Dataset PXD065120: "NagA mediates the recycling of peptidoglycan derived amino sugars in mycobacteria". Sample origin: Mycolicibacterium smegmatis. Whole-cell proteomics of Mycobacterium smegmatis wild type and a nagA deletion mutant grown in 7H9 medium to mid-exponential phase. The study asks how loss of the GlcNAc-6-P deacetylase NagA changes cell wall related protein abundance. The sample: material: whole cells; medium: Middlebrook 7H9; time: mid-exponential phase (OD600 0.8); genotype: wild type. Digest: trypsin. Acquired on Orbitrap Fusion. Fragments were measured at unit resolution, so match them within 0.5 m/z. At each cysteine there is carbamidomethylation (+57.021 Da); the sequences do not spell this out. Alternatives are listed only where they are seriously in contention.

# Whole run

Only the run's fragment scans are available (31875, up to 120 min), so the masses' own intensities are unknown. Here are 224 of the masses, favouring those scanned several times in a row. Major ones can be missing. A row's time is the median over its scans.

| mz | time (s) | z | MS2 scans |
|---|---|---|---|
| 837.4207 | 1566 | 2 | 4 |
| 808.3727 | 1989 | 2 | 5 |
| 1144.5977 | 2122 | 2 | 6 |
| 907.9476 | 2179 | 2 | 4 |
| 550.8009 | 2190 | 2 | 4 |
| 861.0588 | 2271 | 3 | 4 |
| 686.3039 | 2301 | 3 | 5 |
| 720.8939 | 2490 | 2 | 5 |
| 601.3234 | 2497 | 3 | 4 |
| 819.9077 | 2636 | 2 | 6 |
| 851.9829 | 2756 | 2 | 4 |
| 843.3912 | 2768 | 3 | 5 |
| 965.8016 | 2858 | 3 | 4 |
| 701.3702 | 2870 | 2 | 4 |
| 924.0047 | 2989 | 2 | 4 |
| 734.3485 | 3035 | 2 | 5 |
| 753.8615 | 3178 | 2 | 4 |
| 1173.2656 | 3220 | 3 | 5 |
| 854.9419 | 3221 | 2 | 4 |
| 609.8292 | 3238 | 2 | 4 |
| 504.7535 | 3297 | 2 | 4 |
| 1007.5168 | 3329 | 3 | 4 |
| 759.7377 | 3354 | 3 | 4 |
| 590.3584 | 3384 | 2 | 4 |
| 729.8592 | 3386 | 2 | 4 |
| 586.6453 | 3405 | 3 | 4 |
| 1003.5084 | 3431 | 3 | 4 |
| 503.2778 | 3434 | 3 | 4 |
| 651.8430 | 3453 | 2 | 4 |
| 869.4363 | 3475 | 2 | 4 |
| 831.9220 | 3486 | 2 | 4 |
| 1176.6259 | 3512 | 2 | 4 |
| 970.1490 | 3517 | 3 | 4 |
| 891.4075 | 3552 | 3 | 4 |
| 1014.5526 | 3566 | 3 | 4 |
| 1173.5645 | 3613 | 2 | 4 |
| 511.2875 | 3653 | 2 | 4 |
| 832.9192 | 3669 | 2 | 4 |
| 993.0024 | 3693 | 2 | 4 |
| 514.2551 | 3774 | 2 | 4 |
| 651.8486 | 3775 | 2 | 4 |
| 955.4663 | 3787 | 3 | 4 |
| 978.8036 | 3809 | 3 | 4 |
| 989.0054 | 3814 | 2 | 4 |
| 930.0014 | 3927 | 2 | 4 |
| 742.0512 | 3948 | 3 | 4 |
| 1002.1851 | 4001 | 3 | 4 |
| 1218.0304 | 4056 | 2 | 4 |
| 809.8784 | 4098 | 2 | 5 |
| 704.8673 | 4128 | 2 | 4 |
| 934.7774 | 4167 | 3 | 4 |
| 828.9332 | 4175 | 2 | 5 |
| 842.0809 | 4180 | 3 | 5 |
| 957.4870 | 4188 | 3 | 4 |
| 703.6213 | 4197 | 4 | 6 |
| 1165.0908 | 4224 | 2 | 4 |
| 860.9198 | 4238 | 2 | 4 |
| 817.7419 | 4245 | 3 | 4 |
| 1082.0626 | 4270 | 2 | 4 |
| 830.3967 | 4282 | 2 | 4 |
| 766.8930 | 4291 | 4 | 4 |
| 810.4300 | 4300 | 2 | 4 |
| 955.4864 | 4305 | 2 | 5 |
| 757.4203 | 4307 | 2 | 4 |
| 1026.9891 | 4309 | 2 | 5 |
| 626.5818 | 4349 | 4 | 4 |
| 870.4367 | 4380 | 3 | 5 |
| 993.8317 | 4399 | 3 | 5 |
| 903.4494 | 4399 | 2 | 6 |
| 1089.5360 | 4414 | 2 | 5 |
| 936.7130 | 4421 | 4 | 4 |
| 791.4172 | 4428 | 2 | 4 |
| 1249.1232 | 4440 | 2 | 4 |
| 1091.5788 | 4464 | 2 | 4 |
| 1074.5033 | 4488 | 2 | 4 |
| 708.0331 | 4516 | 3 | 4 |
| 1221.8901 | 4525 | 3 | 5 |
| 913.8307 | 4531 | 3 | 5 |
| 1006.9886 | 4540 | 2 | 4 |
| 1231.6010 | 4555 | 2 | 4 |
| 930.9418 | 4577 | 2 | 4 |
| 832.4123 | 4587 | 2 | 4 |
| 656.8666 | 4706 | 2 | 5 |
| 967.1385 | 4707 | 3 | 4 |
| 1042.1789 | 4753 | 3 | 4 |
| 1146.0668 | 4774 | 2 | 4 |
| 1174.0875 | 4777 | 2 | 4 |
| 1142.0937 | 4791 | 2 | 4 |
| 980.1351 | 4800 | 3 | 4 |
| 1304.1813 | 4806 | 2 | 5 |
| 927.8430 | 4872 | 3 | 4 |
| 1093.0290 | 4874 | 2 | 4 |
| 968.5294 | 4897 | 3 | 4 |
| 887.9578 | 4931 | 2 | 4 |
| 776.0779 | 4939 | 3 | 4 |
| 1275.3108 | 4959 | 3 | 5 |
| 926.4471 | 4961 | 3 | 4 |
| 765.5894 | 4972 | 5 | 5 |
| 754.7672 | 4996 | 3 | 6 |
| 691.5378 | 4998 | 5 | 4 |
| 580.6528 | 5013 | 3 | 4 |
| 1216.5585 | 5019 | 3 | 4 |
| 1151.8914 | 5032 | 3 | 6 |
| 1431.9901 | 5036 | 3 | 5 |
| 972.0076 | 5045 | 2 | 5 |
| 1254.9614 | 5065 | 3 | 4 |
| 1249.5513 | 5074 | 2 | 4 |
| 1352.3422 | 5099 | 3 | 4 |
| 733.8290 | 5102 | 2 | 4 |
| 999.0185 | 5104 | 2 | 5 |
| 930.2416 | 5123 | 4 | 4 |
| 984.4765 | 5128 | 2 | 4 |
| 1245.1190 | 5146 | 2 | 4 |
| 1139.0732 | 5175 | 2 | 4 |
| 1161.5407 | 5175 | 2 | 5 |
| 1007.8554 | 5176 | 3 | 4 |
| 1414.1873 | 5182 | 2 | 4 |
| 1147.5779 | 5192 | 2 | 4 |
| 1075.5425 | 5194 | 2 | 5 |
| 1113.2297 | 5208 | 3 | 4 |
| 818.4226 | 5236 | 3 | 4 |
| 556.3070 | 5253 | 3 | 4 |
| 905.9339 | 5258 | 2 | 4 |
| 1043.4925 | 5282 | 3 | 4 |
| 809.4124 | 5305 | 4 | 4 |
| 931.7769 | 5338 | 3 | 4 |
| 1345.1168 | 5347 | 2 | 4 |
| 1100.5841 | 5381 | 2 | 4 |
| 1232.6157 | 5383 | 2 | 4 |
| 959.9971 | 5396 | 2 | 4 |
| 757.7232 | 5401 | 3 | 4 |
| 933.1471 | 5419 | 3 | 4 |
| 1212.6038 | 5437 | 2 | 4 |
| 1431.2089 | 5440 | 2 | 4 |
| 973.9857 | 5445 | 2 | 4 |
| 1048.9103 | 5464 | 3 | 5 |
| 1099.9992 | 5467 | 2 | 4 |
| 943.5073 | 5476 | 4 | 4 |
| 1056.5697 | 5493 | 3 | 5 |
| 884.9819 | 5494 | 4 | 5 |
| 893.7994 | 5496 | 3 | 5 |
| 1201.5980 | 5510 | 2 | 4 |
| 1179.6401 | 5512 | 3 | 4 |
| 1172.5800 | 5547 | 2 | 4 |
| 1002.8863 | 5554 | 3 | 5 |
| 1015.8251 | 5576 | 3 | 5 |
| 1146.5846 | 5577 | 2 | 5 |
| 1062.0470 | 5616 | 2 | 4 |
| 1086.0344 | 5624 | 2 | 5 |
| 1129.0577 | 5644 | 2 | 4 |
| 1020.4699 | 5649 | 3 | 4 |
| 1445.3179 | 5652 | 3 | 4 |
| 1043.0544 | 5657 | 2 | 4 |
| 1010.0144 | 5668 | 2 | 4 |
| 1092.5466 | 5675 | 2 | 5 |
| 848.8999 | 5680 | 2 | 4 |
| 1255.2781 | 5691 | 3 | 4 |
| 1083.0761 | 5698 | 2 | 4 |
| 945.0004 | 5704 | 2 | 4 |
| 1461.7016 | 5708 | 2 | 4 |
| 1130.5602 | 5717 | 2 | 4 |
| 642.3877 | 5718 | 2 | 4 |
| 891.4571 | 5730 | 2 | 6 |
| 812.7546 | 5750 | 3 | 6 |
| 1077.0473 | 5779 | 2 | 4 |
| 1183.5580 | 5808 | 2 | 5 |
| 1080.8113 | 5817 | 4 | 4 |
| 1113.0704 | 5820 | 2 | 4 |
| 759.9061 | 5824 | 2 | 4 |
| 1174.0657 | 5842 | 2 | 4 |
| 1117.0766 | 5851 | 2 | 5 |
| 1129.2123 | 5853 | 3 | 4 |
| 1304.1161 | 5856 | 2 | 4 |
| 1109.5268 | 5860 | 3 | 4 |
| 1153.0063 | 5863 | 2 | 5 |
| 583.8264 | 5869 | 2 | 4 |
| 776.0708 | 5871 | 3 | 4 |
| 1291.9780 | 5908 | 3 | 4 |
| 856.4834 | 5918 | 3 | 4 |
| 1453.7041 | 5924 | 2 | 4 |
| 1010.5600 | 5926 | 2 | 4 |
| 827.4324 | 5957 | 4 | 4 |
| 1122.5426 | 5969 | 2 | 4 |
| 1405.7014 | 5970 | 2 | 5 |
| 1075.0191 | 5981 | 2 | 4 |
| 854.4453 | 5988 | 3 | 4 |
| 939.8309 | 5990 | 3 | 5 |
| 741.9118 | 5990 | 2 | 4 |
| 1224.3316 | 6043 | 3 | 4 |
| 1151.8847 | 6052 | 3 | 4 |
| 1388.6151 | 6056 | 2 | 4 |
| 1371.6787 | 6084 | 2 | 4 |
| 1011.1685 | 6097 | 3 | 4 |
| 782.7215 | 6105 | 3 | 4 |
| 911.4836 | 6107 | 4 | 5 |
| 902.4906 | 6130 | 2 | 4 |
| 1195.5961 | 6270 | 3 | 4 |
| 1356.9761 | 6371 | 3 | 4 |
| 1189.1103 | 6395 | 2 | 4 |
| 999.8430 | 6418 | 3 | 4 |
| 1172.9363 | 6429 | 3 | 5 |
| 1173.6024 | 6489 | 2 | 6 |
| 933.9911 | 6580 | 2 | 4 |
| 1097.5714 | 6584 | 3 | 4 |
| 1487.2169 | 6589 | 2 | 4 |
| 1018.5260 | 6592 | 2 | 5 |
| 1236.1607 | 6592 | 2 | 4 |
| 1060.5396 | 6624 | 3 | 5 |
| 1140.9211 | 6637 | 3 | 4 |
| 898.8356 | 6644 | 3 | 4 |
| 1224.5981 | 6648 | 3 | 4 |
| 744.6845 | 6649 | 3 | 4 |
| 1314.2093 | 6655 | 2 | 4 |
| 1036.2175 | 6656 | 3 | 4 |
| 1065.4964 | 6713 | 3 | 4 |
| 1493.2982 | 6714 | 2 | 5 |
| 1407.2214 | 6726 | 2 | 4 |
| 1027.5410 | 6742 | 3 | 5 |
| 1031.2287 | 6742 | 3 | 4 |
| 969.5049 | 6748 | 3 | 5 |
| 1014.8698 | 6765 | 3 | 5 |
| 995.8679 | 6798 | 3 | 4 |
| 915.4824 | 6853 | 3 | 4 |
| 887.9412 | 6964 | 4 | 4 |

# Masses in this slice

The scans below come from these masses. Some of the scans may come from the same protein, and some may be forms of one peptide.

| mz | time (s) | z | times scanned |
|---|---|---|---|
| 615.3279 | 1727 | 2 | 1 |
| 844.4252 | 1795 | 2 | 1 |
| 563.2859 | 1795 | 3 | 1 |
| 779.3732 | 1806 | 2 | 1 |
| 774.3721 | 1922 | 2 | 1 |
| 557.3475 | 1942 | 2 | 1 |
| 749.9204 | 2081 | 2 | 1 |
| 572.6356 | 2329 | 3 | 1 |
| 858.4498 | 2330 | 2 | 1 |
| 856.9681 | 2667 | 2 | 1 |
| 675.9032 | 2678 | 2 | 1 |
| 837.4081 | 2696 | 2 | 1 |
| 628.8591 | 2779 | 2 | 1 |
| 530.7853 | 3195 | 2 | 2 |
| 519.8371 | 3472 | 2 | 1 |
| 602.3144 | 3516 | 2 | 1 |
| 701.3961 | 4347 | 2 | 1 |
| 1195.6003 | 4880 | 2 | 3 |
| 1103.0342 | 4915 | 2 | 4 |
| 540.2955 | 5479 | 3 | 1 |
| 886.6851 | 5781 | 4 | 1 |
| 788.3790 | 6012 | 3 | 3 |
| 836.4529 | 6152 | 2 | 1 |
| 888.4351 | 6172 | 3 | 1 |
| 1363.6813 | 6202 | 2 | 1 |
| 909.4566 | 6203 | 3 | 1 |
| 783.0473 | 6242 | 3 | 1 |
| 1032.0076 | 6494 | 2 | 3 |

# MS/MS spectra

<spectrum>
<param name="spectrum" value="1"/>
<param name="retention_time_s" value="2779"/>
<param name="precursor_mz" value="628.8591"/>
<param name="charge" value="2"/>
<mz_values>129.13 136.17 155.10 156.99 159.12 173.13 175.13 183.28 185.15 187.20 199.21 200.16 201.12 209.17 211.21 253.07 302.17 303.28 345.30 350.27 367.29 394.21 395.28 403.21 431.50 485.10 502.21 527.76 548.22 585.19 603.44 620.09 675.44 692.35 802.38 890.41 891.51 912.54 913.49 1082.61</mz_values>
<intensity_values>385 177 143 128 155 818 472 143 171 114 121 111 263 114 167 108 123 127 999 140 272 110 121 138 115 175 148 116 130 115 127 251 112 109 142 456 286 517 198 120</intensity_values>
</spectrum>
Match: PLRPSFVDGLR 0.99
Assignments:
175.13	y1
183.28	a2
211.21	b2
345.30	y3
350.27	b3-17
367.29	b3
620.09	parent-18^2+
890.41	y8
891.51	y8 isotope
912.54	b8
913.49	b8 isotope
1082.61	b10

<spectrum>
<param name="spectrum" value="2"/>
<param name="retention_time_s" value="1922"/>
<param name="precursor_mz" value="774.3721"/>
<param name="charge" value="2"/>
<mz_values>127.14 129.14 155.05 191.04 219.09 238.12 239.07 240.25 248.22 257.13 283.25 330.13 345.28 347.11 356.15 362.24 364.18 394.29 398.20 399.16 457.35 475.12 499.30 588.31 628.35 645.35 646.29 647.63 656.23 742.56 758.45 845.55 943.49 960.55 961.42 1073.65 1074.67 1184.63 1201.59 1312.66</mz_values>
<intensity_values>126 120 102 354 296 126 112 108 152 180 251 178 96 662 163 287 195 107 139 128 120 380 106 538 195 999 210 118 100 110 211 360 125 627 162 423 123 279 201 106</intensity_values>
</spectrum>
Match: M(ox)AQQIDSLGPENTK 0.99
Assignments:
129.14	y1-18
191.04	a2
219.09	b2
248.22	y2
330.13	b3-17
345.28	y3-17
347.11	b3
362.24	y3
457.35	b4-18
475.12	b4
588.31	y5 or b5
628.35	y6-17
645.35	y6
646.29	y6 isotope
758.45	y7
845.55	y8
943.49	b9-17 or y9-17
960.55	y9
961.42	y9 isotope
1073.65	y10
1074.67	y10 isotope
1184.63	y11-17
1201.59	y11
1312.66	y12-17

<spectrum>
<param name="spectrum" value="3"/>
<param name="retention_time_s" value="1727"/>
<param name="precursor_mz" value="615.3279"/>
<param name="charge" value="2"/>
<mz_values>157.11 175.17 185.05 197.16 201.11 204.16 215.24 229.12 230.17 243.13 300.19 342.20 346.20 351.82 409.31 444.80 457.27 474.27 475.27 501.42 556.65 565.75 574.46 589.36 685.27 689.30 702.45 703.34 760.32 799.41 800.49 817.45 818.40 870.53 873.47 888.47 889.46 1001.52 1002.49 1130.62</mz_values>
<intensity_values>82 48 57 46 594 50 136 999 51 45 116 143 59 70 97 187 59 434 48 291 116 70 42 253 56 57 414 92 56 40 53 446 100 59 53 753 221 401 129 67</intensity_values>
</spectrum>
Match: VEIADIDNRGK 0.99
Assignments:
201.11	a2
204.16	y2
229.12	b2
342.20	b3
351.82	y6^2+
409.31	y7^2+
444.80	y8^2+
457.27	y4-17
474.27	y4
475.27	y4 isotope
501.42	y9^2+
565.75	y10^2+
589.36	y5
702.45	y6
703.34	y6 isotope
799.41	y7-18
800.49	y7-17
817.45	y7
818.40	y7 isotope
888.47	y8
889.46	y8 isotope
1001.52	y9
1002.49	y9 isotope
1130.62	y10

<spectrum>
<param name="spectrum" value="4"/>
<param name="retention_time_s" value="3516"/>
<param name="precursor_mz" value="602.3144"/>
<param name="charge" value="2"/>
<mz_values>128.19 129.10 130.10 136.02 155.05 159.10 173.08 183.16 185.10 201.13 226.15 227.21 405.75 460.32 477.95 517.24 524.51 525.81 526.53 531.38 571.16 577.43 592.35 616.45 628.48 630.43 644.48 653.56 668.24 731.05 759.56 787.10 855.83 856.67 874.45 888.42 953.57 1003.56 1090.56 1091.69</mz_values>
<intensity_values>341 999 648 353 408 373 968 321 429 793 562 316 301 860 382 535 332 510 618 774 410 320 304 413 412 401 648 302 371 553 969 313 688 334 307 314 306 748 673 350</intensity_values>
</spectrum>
Match: LSDEDLATLAR 0.99
Assignments:
183.16	b2-18
201.13	b2
460.32	y4
531.38	y5
644.48	y6
759.56	y7
888.42	y8
1003.56	y9
1090.56	y10
1091.69	y10 isotope

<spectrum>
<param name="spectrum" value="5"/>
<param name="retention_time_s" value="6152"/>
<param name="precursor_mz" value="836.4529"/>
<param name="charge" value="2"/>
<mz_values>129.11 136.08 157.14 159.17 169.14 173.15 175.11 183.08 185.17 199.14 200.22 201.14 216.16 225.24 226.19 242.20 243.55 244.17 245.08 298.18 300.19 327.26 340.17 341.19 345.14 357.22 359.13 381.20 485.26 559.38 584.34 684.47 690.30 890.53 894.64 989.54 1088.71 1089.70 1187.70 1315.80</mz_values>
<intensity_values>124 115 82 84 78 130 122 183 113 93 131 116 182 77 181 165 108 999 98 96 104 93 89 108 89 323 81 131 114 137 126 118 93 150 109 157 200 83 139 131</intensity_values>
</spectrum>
Match: NEIQVVVTVMSLDPK 0.99
Assignments:
129.11	y1-18
216.16	a2
226.19	y2-18 or b2-18
244.17	y2 or b2
340.17	b3-17
341.19	y3-18
357.22	b3
359.13	y3
485.26	b4
559.38	y5
584.34	b5
690.30	y6
890.53	y8
989.54	y9
1088.71	y10
1089.70	y10 isotope
1187.70	y11
1315.80	y12

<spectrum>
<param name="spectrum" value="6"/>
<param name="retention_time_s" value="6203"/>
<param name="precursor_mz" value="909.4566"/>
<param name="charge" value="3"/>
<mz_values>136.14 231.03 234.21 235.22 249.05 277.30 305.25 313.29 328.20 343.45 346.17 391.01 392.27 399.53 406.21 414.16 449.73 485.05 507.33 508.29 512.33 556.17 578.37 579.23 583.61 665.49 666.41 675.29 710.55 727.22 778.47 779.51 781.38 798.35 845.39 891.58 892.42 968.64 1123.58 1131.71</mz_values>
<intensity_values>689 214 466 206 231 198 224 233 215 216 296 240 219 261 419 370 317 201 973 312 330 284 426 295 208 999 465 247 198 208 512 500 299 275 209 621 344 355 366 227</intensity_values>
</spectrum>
Match: LAQQAAGSAVAYLDDETMLLSATTASK 0.99
Assignments:
136.14	imm Y
234.21	y2
305.25	y3
313.29	b3
406.21	y4
485.05	b11^2+
507.33	y5
508.29	y5 isotope
512.33	b5
578.37	y6
665.49	y7
666.41	y7 isotope
778.47	y8
781.38	b9-17
798.35	y15^2+ or b9
891.58	y9
892.42	y9 isotope
968.64	b11
1123.58	y11
1131.71	b12

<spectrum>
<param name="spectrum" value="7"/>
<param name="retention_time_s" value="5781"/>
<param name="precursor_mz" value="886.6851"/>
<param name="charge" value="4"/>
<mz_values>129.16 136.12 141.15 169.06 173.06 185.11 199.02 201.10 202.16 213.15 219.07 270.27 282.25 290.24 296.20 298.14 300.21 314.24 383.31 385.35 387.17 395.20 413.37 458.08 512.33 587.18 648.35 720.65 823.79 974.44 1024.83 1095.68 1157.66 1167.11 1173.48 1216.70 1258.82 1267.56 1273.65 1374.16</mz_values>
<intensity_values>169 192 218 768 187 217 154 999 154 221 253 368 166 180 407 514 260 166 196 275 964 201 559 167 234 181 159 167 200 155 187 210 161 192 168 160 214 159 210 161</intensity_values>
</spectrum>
Match: ISLVLVAEESAESAESAGDKGAEKAEGAAADVTPAEA 0.60
Assignments:
173.06	a2
201.10	b2
219.07	y2
290.24	y3
296.20	b3-18
314.24	b3
387.17	y4
395.20	b4-18
413.37	b4 or b8^2+
587.18	y6
1216.70	y26^2+

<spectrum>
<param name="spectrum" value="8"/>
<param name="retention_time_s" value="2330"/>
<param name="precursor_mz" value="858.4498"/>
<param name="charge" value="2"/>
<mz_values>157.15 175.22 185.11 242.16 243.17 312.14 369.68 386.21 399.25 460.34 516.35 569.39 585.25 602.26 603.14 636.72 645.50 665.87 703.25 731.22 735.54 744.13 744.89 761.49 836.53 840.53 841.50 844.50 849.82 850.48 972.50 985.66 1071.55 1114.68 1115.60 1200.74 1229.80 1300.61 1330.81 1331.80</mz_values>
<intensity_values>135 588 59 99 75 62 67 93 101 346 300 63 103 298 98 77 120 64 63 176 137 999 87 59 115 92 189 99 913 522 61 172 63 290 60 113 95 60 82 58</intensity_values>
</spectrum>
Match: NDRTDEIKVEVLER 0.99
Assignments:
157.15	y1-18
175.22	y1
386.21	b3
399.25	y3-18
516.35	y4
585.25	b5-17
602.26	b5
603.14	b5 isotope
645.50	y5
665.87	y11^2+
703.25	a6
731.22	b6
744.13	y12^2+
844.50	b7
849.82	parent-18^2+
972.50	b8
985.66	y8
1071.55	b9
1114.68	y9
1115.60	y9 isotope
1200.74	b10
1229.80	y10
1330.81	y11
1331.80	y11 isotope

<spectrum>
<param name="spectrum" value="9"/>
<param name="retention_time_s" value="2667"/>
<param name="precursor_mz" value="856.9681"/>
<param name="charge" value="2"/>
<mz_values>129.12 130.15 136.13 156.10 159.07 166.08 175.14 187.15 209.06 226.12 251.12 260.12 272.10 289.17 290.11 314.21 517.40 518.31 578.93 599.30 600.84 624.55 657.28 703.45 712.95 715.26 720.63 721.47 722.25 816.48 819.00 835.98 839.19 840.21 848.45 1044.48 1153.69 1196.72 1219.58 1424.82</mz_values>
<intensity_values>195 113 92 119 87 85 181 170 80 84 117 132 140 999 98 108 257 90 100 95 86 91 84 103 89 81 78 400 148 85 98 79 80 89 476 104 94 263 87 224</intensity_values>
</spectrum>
Match: VGDKLRVEIADIDNR 0.99
Assignments:
129.12	a2
175.14	y1
272.10	b3
289.17	y2
517.40	y4
518.31	y4 isotope
600.84	y10^2+
703.45	y6
721.47	y12^2+
816.48	y7
848.45	parent-18^2+
1044.48	y9
1196.72	b11
1424.82	b13

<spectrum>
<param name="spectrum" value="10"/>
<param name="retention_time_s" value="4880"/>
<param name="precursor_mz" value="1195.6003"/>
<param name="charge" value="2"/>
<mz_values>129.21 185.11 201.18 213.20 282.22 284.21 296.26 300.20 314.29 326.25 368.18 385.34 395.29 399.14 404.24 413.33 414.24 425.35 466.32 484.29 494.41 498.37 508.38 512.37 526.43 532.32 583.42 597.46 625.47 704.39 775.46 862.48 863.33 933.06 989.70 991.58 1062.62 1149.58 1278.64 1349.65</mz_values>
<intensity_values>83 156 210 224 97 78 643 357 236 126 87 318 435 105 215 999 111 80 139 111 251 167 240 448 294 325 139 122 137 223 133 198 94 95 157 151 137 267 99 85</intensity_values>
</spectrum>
Match: ISLVLVAEESAESAESAGDKGAEK 0.99
Assignments:
129.21	y1-18
201.18	b2
296.26	b3-18
314.29	b3
385.34	a4
395.29	b4-18
404.24	y4
413.33	b4
414.24	b4 isotope
498.37	a5
508.38	b5-18
526.43	b5
532.32	y5
597.46	a6
625.47	b6
704.39	y7
775.46	y8
862.48	y9
863.33	y9 isotope
933.06	y19^2+
989.70	y20^2+
991.58	y10
1062.62	y11
1149.58	y12
1278.64	y13
1349.65	y14

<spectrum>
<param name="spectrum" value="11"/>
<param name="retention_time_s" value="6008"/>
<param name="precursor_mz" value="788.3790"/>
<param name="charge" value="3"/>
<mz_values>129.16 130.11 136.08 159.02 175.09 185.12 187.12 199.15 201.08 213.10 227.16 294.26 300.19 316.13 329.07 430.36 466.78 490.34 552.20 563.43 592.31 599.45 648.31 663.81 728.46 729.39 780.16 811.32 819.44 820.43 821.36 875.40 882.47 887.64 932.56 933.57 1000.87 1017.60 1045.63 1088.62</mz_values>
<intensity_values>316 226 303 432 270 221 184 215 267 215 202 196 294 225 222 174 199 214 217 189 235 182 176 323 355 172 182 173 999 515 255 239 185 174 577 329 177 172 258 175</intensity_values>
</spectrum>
Match: RYVALTDILGAEDAFGDM(ox)DFK 0.90
Assignments:
129.16	a1 or y1-18
136.08	imm Y
294.26	y2
466.78	b8^2+
490.34	b4
552.20	b10^2+
728.46	y6
729.39	y6 isotope
819.44	b7
820.43	b7 isotope
875.40	y7
932.56	b8
933.57	b8 isotope
1017.60	a9
1045.63	b9

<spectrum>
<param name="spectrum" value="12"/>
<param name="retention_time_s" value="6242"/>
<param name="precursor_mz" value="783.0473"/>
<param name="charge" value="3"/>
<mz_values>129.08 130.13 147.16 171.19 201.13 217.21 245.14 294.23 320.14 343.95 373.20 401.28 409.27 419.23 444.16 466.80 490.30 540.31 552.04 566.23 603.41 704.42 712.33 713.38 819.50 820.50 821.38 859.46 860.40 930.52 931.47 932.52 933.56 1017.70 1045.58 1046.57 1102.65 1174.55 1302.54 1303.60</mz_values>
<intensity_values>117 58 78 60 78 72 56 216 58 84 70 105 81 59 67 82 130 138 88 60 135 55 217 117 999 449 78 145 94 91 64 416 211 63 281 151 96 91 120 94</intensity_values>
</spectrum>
Relative to scan 11, the neutral mass is about 16.00 Da lighter. Recurring here: scan 11's b4, b7, b8, b8^2+, b10^2+ and y2. Moved by the same mass: that scan's y6 to 712.33, y7 to 859.46.
Match: RYVALTDILGAEDAFGDMDFK 0.99
Assignments:
129.08	a1 or y1-18
147.16	y1
294.23	y2
320.14	b2
401.28	b3-18
409.27	y3
419.23	b3
466.80	b8^2+
490.30	b4
540.31	y4
552.04	b10^2+
603.41	b5
704.42	b6
712.33	y6
713.38	y6 isotope
819.50	b7
820.50	b7 isotope
859.46	y7
860.40	y7 isotope
930.52	y8
931.47	y8 isotope
932.52	b8
933.56	b8 isotope
1017.70	a9
1045.58	b9 or y9
1102.65	b10
1174.55	y10
1302.54	y12
1303.60	y12 isotope

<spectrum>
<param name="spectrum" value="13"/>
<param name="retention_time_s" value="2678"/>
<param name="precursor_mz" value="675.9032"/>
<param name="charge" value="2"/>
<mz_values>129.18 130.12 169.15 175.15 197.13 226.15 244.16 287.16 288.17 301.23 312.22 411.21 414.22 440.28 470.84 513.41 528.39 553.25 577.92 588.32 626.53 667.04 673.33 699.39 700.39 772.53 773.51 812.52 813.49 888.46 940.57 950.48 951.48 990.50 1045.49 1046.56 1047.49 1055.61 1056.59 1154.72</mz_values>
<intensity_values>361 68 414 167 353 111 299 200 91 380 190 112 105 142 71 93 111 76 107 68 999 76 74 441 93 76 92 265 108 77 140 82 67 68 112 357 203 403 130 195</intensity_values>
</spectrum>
Match: VPVDKIGEVIGPK 0.99
Assignments:
129.18	y1-18
169.15	a2
197.13	b2
226.15	y2-18
244.16	y2
301.23	y3
411.21	b4
414.22	y4
470.84	y9^2+
513.41	y5
528.39	y10^2+
577.92	y11^2+
626.53	y12^2+
667.04	parent-18^2+
699.39	y7
700.39	y7 isotope
812.52	y8
813.49	y8 isotope
940.57	y9
1055.61	y10
1056.59	y10 isotope
1154.72	y11

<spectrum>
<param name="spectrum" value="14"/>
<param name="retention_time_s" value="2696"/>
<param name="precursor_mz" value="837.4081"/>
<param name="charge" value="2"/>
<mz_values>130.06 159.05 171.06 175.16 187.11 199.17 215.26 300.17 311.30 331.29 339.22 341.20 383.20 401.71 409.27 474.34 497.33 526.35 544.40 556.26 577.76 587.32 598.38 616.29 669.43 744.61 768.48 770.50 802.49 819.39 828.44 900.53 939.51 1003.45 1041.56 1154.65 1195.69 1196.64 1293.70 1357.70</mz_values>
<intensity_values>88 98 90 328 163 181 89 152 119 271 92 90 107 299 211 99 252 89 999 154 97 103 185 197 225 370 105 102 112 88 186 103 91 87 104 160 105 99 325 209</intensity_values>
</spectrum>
Match: ADLTADGLDADAVDRR 0.90
Assignments:
159.05	a2
175.16	y1
187.11	b2
300.17	b3
331.29	y2
383.20	b4-18
544.40	y10^2+
587.32	b6
598.38	y5-18
616.29	y5 or a7
744.61	y14^2+
802.49	y7
828.44	parent-18^2+
900.53	y8-17
1357.70	y13-17

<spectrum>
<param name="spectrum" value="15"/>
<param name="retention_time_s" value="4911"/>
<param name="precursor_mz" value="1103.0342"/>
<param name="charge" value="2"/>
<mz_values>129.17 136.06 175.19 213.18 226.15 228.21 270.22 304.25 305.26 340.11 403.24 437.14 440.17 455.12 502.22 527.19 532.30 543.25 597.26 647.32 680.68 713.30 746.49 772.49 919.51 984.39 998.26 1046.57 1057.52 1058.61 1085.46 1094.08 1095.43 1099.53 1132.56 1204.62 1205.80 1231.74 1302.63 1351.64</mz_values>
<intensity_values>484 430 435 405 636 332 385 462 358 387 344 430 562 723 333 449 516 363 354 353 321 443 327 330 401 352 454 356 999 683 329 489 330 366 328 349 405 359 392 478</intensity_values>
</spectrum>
Match: NPKDHFDFFPLTVDVEER 0.99
Assignments:
175.19	y1
304.25	y2
340.11	b3
437.14	b4-18
455.12	b4
532.30	y4
647.32	y5
746.49	y6
984.39	b8-17
1057.52	y9
1058.61	y9 isotope
1094.08	parent-18^2+
1204.62	y10
1351.64	y11

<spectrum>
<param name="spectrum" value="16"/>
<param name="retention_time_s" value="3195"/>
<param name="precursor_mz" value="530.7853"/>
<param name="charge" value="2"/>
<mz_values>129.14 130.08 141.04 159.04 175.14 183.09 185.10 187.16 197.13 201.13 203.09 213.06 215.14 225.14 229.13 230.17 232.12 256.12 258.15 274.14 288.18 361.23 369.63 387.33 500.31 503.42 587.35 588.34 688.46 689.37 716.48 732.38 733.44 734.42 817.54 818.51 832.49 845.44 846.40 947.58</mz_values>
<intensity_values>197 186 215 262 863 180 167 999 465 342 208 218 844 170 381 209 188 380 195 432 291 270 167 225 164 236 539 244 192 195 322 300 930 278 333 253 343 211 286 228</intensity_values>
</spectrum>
Match: LDVGSLDSVR 0.99
Assignments:
175.14	y1
201.13	a2
229.13	b2
256.12	y2-18
274.14	y2
361.23	y3
733.44	y7
734.42	y7 isotope
832.49	y8
947.58	y9

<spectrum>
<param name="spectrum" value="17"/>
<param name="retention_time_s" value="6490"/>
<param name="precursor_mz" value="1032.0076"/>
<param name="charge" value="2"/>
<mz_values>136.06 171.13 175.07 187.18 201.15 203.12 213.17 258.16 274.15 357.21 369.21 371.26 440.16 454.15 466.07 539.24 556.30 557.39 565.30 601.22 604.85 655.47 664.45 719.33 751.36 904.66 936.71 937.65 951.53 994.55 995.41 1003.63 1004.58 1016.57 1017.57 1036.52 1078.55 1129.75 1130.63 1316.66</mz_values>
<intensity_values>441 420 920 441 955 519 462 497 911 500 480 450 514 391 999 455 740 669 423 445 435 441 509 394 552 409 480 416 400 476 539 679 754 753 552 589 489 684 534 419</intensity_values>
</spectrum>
Match: AGEDDLFWLGTAEAIELGR 0.90
Assignments:
175.07	y1
258.16	b3
565.30	y11^2+
601.22	b6
1016.57	y10
1017.57	y10 isotope
1129.75	y11
1130.63	y11 isotope

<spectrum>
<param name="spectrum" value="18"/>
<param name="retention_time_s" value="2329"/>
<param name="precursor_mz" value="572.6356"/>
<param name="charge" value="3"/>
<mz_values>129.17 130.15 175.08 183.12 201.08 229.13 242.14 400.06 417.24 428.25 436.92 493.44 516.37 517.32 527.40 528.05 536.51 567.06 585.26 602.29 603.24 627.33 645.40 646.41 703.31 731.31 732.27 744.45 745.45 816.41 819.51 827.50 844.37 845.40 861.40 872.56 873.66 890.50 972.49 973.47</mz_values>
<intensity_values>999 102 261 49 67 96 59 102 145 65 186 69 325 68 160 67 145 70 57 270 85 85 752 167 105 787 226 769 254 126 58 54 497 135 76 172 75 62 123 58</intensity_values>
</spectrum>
The same neutral mass as scan 8, in a different charge state and at about the same time. The peaks in common include scan 8's b5, b6, b7, b8, y1, y4 and y5.
Match: NDRTDEIKVEVLER 0.99
Assignments:
175.08	y1
417.24	y3
436.92	y7^2+
493.44	y8^2+
516.37	y4
517.32	y4 isotope
527.40	b9-18^2+
536.51	b9^2+
585.26	b5-17
602.29	b5
603.24	b5 isotope
627.33	y5-18
645.40	y5
646.41	y5 isotope
703.31	a6
731.31	b6
732.27	b6 isotope
744.45	y6
745.45	y6 isotope
816.41	a7
844.37	b7
845.40	b7 isotope
872.56	y7
873.66	y7 isotope
972.49	b8
973.47	b8 isotope

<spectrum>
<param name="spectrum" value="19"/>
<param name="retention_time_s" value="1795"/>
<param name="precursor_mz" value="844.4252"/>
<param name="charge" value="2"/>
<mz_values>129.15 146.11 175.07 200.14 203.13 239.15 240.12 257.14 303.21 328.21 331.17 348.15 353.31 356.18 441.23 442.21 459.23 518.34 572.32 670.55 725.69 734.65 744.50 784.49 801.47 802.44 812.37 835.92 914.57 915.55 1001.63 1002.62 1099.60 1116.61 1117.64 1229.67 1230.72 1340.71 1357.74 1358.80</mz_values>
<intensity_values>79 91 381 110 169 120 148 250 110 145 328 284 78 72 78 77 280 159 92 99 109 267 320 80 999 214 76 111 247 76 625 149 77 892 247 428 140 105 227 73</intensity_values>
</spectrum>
Match: MAQQIDSLGPENTKR 0.99
Assignments:
175.07	y1 or a2
203.13	b2
303.21	y2 or a3
331.17	b3
441.23	b4-18
459.23	b4
518.34	y4
572.32	b5
670.55	y12-18^2+
734.65	y13-18^2+
744.50	y6
784.49	y7-17
801.47	y7
802.44	y7 isotope
914.57	y8
915.55	y8 isotope
1001.63	y9
1002.62	y9 isotope
1099.60	y10-17
1116.61	y10
1117.64	y10 isotope
1229.67	y11
1230.72	y11 isotope
1340.71	y12-17
1357.74	y12
1358.80	y12 isotope

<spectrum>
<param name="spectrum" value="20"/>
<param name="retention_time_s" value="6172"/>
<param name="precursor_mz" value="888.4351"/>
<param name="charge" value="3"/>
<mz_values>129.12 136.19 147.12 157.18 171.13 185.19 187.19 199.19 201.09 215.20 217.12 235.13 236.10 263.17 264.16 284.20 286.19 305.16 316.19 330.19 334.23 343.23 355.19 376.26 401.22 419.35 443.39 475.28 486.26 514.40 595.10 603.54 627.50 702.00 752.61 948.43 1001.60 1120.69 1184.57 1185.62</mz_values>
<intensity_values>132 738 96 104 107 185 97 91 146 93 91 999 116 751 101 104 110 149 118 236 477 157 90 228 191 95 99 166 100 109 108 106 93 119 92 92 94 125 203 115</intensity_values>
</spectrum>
Match: YVALTDILGAEDAFGDM(ox)DFKVAGTK 0.90
Assignments:
129.12	y1-18
136.19	imm Y
147.12	y1
235.13	a2
263.17	b2
305.16	y3
316.19	b3-18
334.23	b3
376.26	y4
475.28	y5
603.54	y6
702.00	y13^2+
948.43	b18-18^2+
1184.57	y11
1185.62	y11 isotope

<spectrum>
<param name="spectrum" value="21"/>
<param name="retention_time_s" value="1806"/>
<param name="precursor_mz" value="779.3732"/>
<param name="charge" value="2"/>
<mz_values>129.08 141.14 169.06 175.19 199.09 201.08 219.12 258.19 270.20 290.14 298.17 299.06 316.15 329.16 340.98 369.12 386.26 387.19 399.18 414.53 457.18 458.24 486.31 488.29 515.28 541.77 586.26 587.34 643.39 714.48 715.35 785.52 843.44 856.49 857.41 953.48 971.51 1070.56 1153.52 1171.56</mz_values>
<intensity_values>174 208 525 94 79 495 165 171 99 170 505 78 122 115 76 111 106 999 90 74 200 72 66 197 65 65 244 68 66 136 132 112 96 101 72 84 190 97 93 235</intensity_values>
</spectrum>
Match: GAEKAEGAAADVTPAEA 0.99
Assignments:
129.08	b2
201.08	y2-18
219.12	y2
258.19	b3
290.14	y3
369.12	b4-17 or y4-18
386.26	b4
387.19	y4
457.18	b5
458.24	b5 isotope
486.31	b11^2+
488.29	y5
586.26	b6
587.34	y6
643.39	b7
714.48	b8
785.52	b9
856.49	b10
857.41	b10 isotope
953.48	b11-18
971.51	b11
1070.56	b12
1153.52	b13-18
1171.56	b13

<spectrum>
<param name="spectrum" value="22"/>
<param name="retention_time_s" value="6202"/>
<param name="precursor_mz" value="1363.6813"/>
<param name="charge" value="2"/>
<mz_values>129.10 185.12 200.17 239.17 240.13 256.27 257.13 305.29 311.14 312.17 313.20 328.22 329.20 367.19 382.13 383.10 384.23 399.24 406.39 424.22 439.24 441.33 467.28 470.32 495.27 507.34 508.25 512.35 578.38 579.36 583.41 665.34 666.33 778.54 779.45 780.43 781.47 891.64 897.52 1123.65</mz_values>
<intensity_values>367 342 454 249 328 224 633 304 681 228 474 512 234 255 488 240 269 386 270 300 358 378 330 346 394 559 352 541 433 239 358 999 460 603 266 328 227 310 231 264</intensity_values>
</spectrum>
Same neutral mass as scan 6, in a different charge state and at about the same time. Recurring here: scan 6's y3, y4, y5, y6, y7, y8, y9 and y11.
Match: LAQQAAGSAVAYLDDETMLLSATTASK 0.99
Assignments:
129.10	y1-18
185.12	b2
305.29	y3
313.20	b3
406.39	y4
441.33	b4
495.27	b5-17
507.34	y5
512.35	b5
578.38	y6
583.41	b6
665.34	y7
666.33	y7 isotope
778.54	y8
779.45	y8 isotope
780.43	b9-18
891.64	y9
897.52	b10
1123.65	y11

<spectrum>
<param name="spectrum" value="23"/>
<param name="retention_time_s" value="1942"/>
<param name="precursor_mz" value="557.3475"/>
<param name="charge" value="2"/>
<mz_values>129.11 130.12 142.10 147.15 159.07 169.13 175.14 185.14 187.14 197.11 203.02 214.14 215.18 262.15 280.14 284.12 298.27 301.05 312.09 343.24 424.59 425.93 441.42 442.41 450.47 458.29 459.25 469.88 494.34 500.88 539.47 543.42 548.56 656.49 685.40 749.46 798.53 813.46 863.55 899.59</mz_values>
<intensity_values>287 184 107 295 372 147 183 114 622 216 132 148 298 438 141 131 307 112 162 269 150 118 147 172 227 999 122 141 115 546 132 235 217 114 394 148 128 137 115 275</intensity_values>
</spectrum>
Match: ITTIKVPVDK 0.99
Assignments:
129.11	y1-18
147.15	y1
187.14	a2
197.11	b2-18
215.18	b2
262.15	y2
298.27	b3-18
343.24	y3-18 or y6^2+
450.47	y8^2+
458.29	y4
459.25	y4 isotope
500.88	y9^2+
548.56	parent-18^2+
656.49	b6
685.40	y6
798.53	y7
899.59	y8

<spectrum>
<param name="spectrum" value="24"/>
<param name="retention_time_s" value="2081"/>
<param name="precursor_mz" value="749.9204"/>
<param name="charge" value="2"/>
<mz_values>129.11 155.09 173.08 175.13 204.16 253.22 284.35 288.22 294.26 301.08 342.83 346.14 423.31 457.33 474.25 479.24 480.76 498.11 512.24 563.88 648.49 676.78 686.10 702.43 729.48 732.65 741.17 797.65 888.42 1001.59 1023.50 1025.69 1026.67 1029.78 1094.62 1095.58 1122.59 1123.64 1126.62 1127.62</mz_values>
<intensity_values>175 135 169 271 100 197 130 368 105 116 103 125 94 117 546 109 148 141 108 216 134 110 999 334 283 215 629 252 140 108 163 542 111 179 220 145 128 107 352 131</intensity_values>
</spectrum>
Relative to scan 3, the neutral mass is about 269.18 Da heavier. Shared peaks include that scan's y2, y4, y6, y8 and y9. Shifted by that mass: that scan's b2 to 498.11 (b4 here).
Match: LRVEIADIDNRGK 0.99
Assignments:
129.11	y1-18
204.16	y2
253.22	b2-17
457.33	y4-17
474.25	y4
498.11	b4
648.49	b11^2+
702.43	y6
741.17	parent-18^2+
797.65	b7
888.42	y8
1001.59	y9
1025.69	b9
1026.67	b9 isotope
1122.59	b10-17
1123.64	b10-17 isotope

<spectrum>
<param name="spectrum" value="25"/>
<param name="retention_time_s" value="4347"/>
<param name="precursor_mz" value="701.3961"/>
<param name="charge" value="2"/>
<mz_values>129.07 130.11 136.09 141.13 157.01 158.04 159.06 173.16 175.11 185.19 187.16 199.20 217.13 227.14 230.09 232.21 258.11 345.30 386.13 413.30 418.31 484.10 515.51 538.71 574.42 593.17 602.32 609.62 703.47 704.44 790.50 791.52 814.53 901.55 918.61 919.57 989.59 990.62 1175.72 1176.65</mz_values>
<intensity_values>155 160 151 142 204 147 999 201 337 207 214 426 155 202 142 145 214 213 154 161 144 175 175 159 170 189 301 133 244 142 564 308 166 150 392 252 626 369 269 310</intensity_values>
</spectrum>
Match: LIWAQSTSGIIGR 0.99
Assignments:
159.06	imm W
175.11	y1
199.20	a2
227.14	b2
232.21	y2
345.30	y3
413.30	b3
484.10	b4
515.51	y5
602.32	y6
703.47	y7
704.44	y7 isotope
790.50	y8
791.52	y8 isotope
901.55	y9-17
918.61	y9
919.57	y9 isotope
989.59	y10
990.62	y10 isotope
1175.72	y11

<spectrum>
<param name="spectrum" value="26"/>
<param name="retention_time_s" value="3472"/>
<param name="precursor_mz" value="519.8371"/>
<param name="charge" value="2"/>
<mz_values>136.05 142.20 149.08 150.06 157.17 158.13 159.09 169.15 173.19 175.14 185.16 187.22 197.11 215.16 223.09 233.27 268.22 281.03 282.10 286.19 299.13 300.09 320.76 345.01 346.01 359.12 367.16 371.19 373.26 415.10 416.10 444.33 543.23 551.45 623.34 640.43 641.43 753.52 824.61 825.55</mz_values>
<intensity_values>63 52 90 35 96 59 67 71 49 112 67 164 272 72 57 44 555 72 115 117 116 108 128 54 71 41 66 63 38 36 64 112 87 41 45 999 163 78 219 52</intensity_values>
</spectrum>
Match: LTAIPVAVVR 0.99
Assignments:
157.17	y1-18
175.14	y1
187.22	a2
197.11	b2-18
215.16	b2
268.22	b3-18
286.19	b3
320.76	y6^2+
371.19	a4
373.26	y3
444.33	y4
543.23	y5
623.34	y6-17
640.43	y6
641.43	y6 isotope
753.52	y7
824.61	y8
825.55	y8 isotope

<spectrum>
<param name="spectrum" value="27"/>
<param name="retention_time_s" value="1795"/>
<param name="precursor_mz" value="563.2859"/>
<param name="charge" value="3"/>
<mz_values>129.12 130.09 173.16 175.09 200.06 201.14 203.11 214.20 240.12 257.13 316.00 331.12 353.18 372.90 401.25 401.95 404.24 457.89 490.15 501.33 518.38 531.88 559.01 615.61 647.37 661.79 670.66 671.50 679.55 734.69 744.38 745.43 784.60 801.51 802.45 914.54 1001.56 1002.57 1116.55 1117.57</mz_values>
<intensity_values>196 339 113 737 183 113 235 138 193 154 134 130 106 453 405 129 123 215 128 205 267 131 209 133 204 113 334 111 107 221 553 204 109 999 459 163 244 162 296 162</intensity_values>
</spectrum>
The same neutral mass as scan 19, at another charge and at about the same time. Shared peaks include scan 19's b2, b3, y4, y6, y7, y8, y9 and y10.
Match: MAQQIDSLGPENTKR 0.99
Assignments:
175.09	y1 or a2
203.11	b2
331.12	b3
372.90	y6^2+ or y10^3+
401.25	y7^2+
404.24	y3
457.89	y8^2+
501.33	y9^2+ or y4-17
518.38	y4
559.01	y10^2+
615.61	y11^2+
647.37	y5
679.55	y12^2+
744.38	y6
745.43	y6 isotope
801.51	y7
802.45	y7 isotope
914.54	y8
1001.56	y9
1002.57	y9 isotope
1116.55	y10
1117.57	y10 isotope

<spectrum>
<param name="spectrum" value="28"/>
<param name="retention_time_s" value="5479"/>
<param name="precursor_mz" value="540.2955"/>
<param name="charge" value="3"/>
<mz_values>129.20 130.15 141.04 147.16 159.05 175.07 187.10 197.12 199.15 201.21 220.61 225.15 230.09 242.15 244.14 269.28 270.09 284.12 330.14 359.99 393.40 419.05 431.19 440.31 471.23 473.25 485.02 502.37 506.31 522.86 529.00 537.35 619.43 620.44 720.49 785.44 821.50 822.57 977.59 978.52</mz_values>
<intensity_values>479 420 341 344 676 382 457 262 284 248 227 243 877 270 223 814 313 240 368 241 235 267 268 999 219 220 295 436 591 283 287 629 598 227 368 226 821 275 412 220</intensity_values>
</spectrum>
Match: GETQILGVTTLDMIK 0.99
Assignments:
129.20	y1-18
147.16	y1
159.05	a2
187.10	b2
242.15	y2-18
506.31	y4
619.43	y5
620.44	y5 isotope
720.49	y6
821.50	y7
822.57	y7 isotope
977.59	y9
978.52	y9 isotope

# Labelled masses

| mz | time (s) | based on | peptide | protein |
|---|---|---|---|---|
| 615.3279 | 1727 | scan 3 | VEIADIDNRGK | pnp |
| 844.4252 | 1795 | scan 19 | MAQQIDSLGPENTKR | pnp |
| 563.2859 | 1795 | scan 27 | MAQQIDSLGPENTKR | pnp |
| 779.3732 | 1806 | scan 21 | GAEKAEGAAADVTPAEA | pnp |
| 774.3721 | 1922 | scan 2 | M(ox)AQQIDSLGPENTK | pnp |
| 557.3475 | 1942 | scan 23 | ITTIKVPVDK | pnp |
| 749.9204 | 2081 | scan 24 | LRVEIADIDNRGK | pnp |
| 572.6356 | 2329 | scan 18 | NDRTDEIKVEVLER | pnp |
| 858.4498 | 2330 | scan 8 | NDRTDEIKVEVLER | pnp |
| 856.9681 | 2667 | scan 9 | VGDKLRVEIADIDNR | pnp |
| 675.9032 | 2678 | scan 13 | VPVDKIGEVIGPK | pnp |
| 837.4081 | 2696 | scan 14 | ADLTADGLDADAVDRR | fbiB |
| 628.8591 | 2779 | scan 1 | PLRPSFVDGLR | pnp |
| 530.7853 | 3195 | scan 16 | LDVGSLDSVR | Short chain dehydrogenase (A0QQS8) |
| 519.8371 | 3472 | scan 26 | LTAIPVAVVR | fbiB |
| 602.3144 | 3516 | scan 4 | LSDEDLATLAR | Transcriptional regulator, MarR family (I7GBY6) |
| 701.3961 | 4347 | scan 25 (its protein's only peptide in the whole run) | LIWAQSTSGIIGR | folA (rests on one peptide) |
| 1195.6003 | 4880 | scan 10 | ISLVLVAEESAESAESAGDKGAEK | pnp |
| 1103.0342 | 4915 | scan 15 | NPKDHFDFFPLTVDVEER | pnp |
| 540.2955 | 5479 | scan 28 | GETQILGVTTLDMIK | pnp |
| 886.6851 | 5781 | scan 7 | ISLVLVAEESAESAESAGDKGAEKAEGAAADVTPAEA (uncertain) | pnp, if the peptide is right |
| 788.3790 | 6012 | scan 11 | RYVALTDILGAEDAFGDM(ox)DFK | pnp |
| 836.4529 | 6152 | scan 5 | NEIQVVVTVMSLDPK | pnp |
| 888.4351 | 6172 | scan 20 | YVALTDILGAEDAFGDM(ox)DFKVAGTK | pnp |
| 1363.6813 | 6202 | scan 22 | LAQQAAGSAVAYLDDETMLLSATTASK | pnp |
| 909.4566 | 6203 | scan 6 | LAQQAAGSAVAYLDDETMLLSATTASK | pnp |
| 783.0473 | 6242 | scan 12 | RYVALTDILGAEDAFGDMDFK | pnp |
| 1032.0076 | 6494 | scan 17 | AGEDDLFWLGTAEAIELGR | fbiB |

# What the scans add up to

- Scans 1, 2, 3, 5, 6, 8, 9, 10, 11, 12, 13, 15, 18, 19, 20, 21, 22, 23, 24, 27 and 28: 17 peptides of Polyribonucleotide nucleotidyltransferase (pnp, A0QVQ5). These scans cover residues 34-78, 110-135, 300-313, 378-407, 514-539, 594-611 and 710-763 of its 763 residues. Scan 7 may belong here too.
- Scans 14, 17 and 26: 3 peptides of Bifunctional F420 biosynthesis protein FbiB (fbiB, A0QTG1). These scans cover residues 212-221, 238-256 and 322-337 of its 454 residues.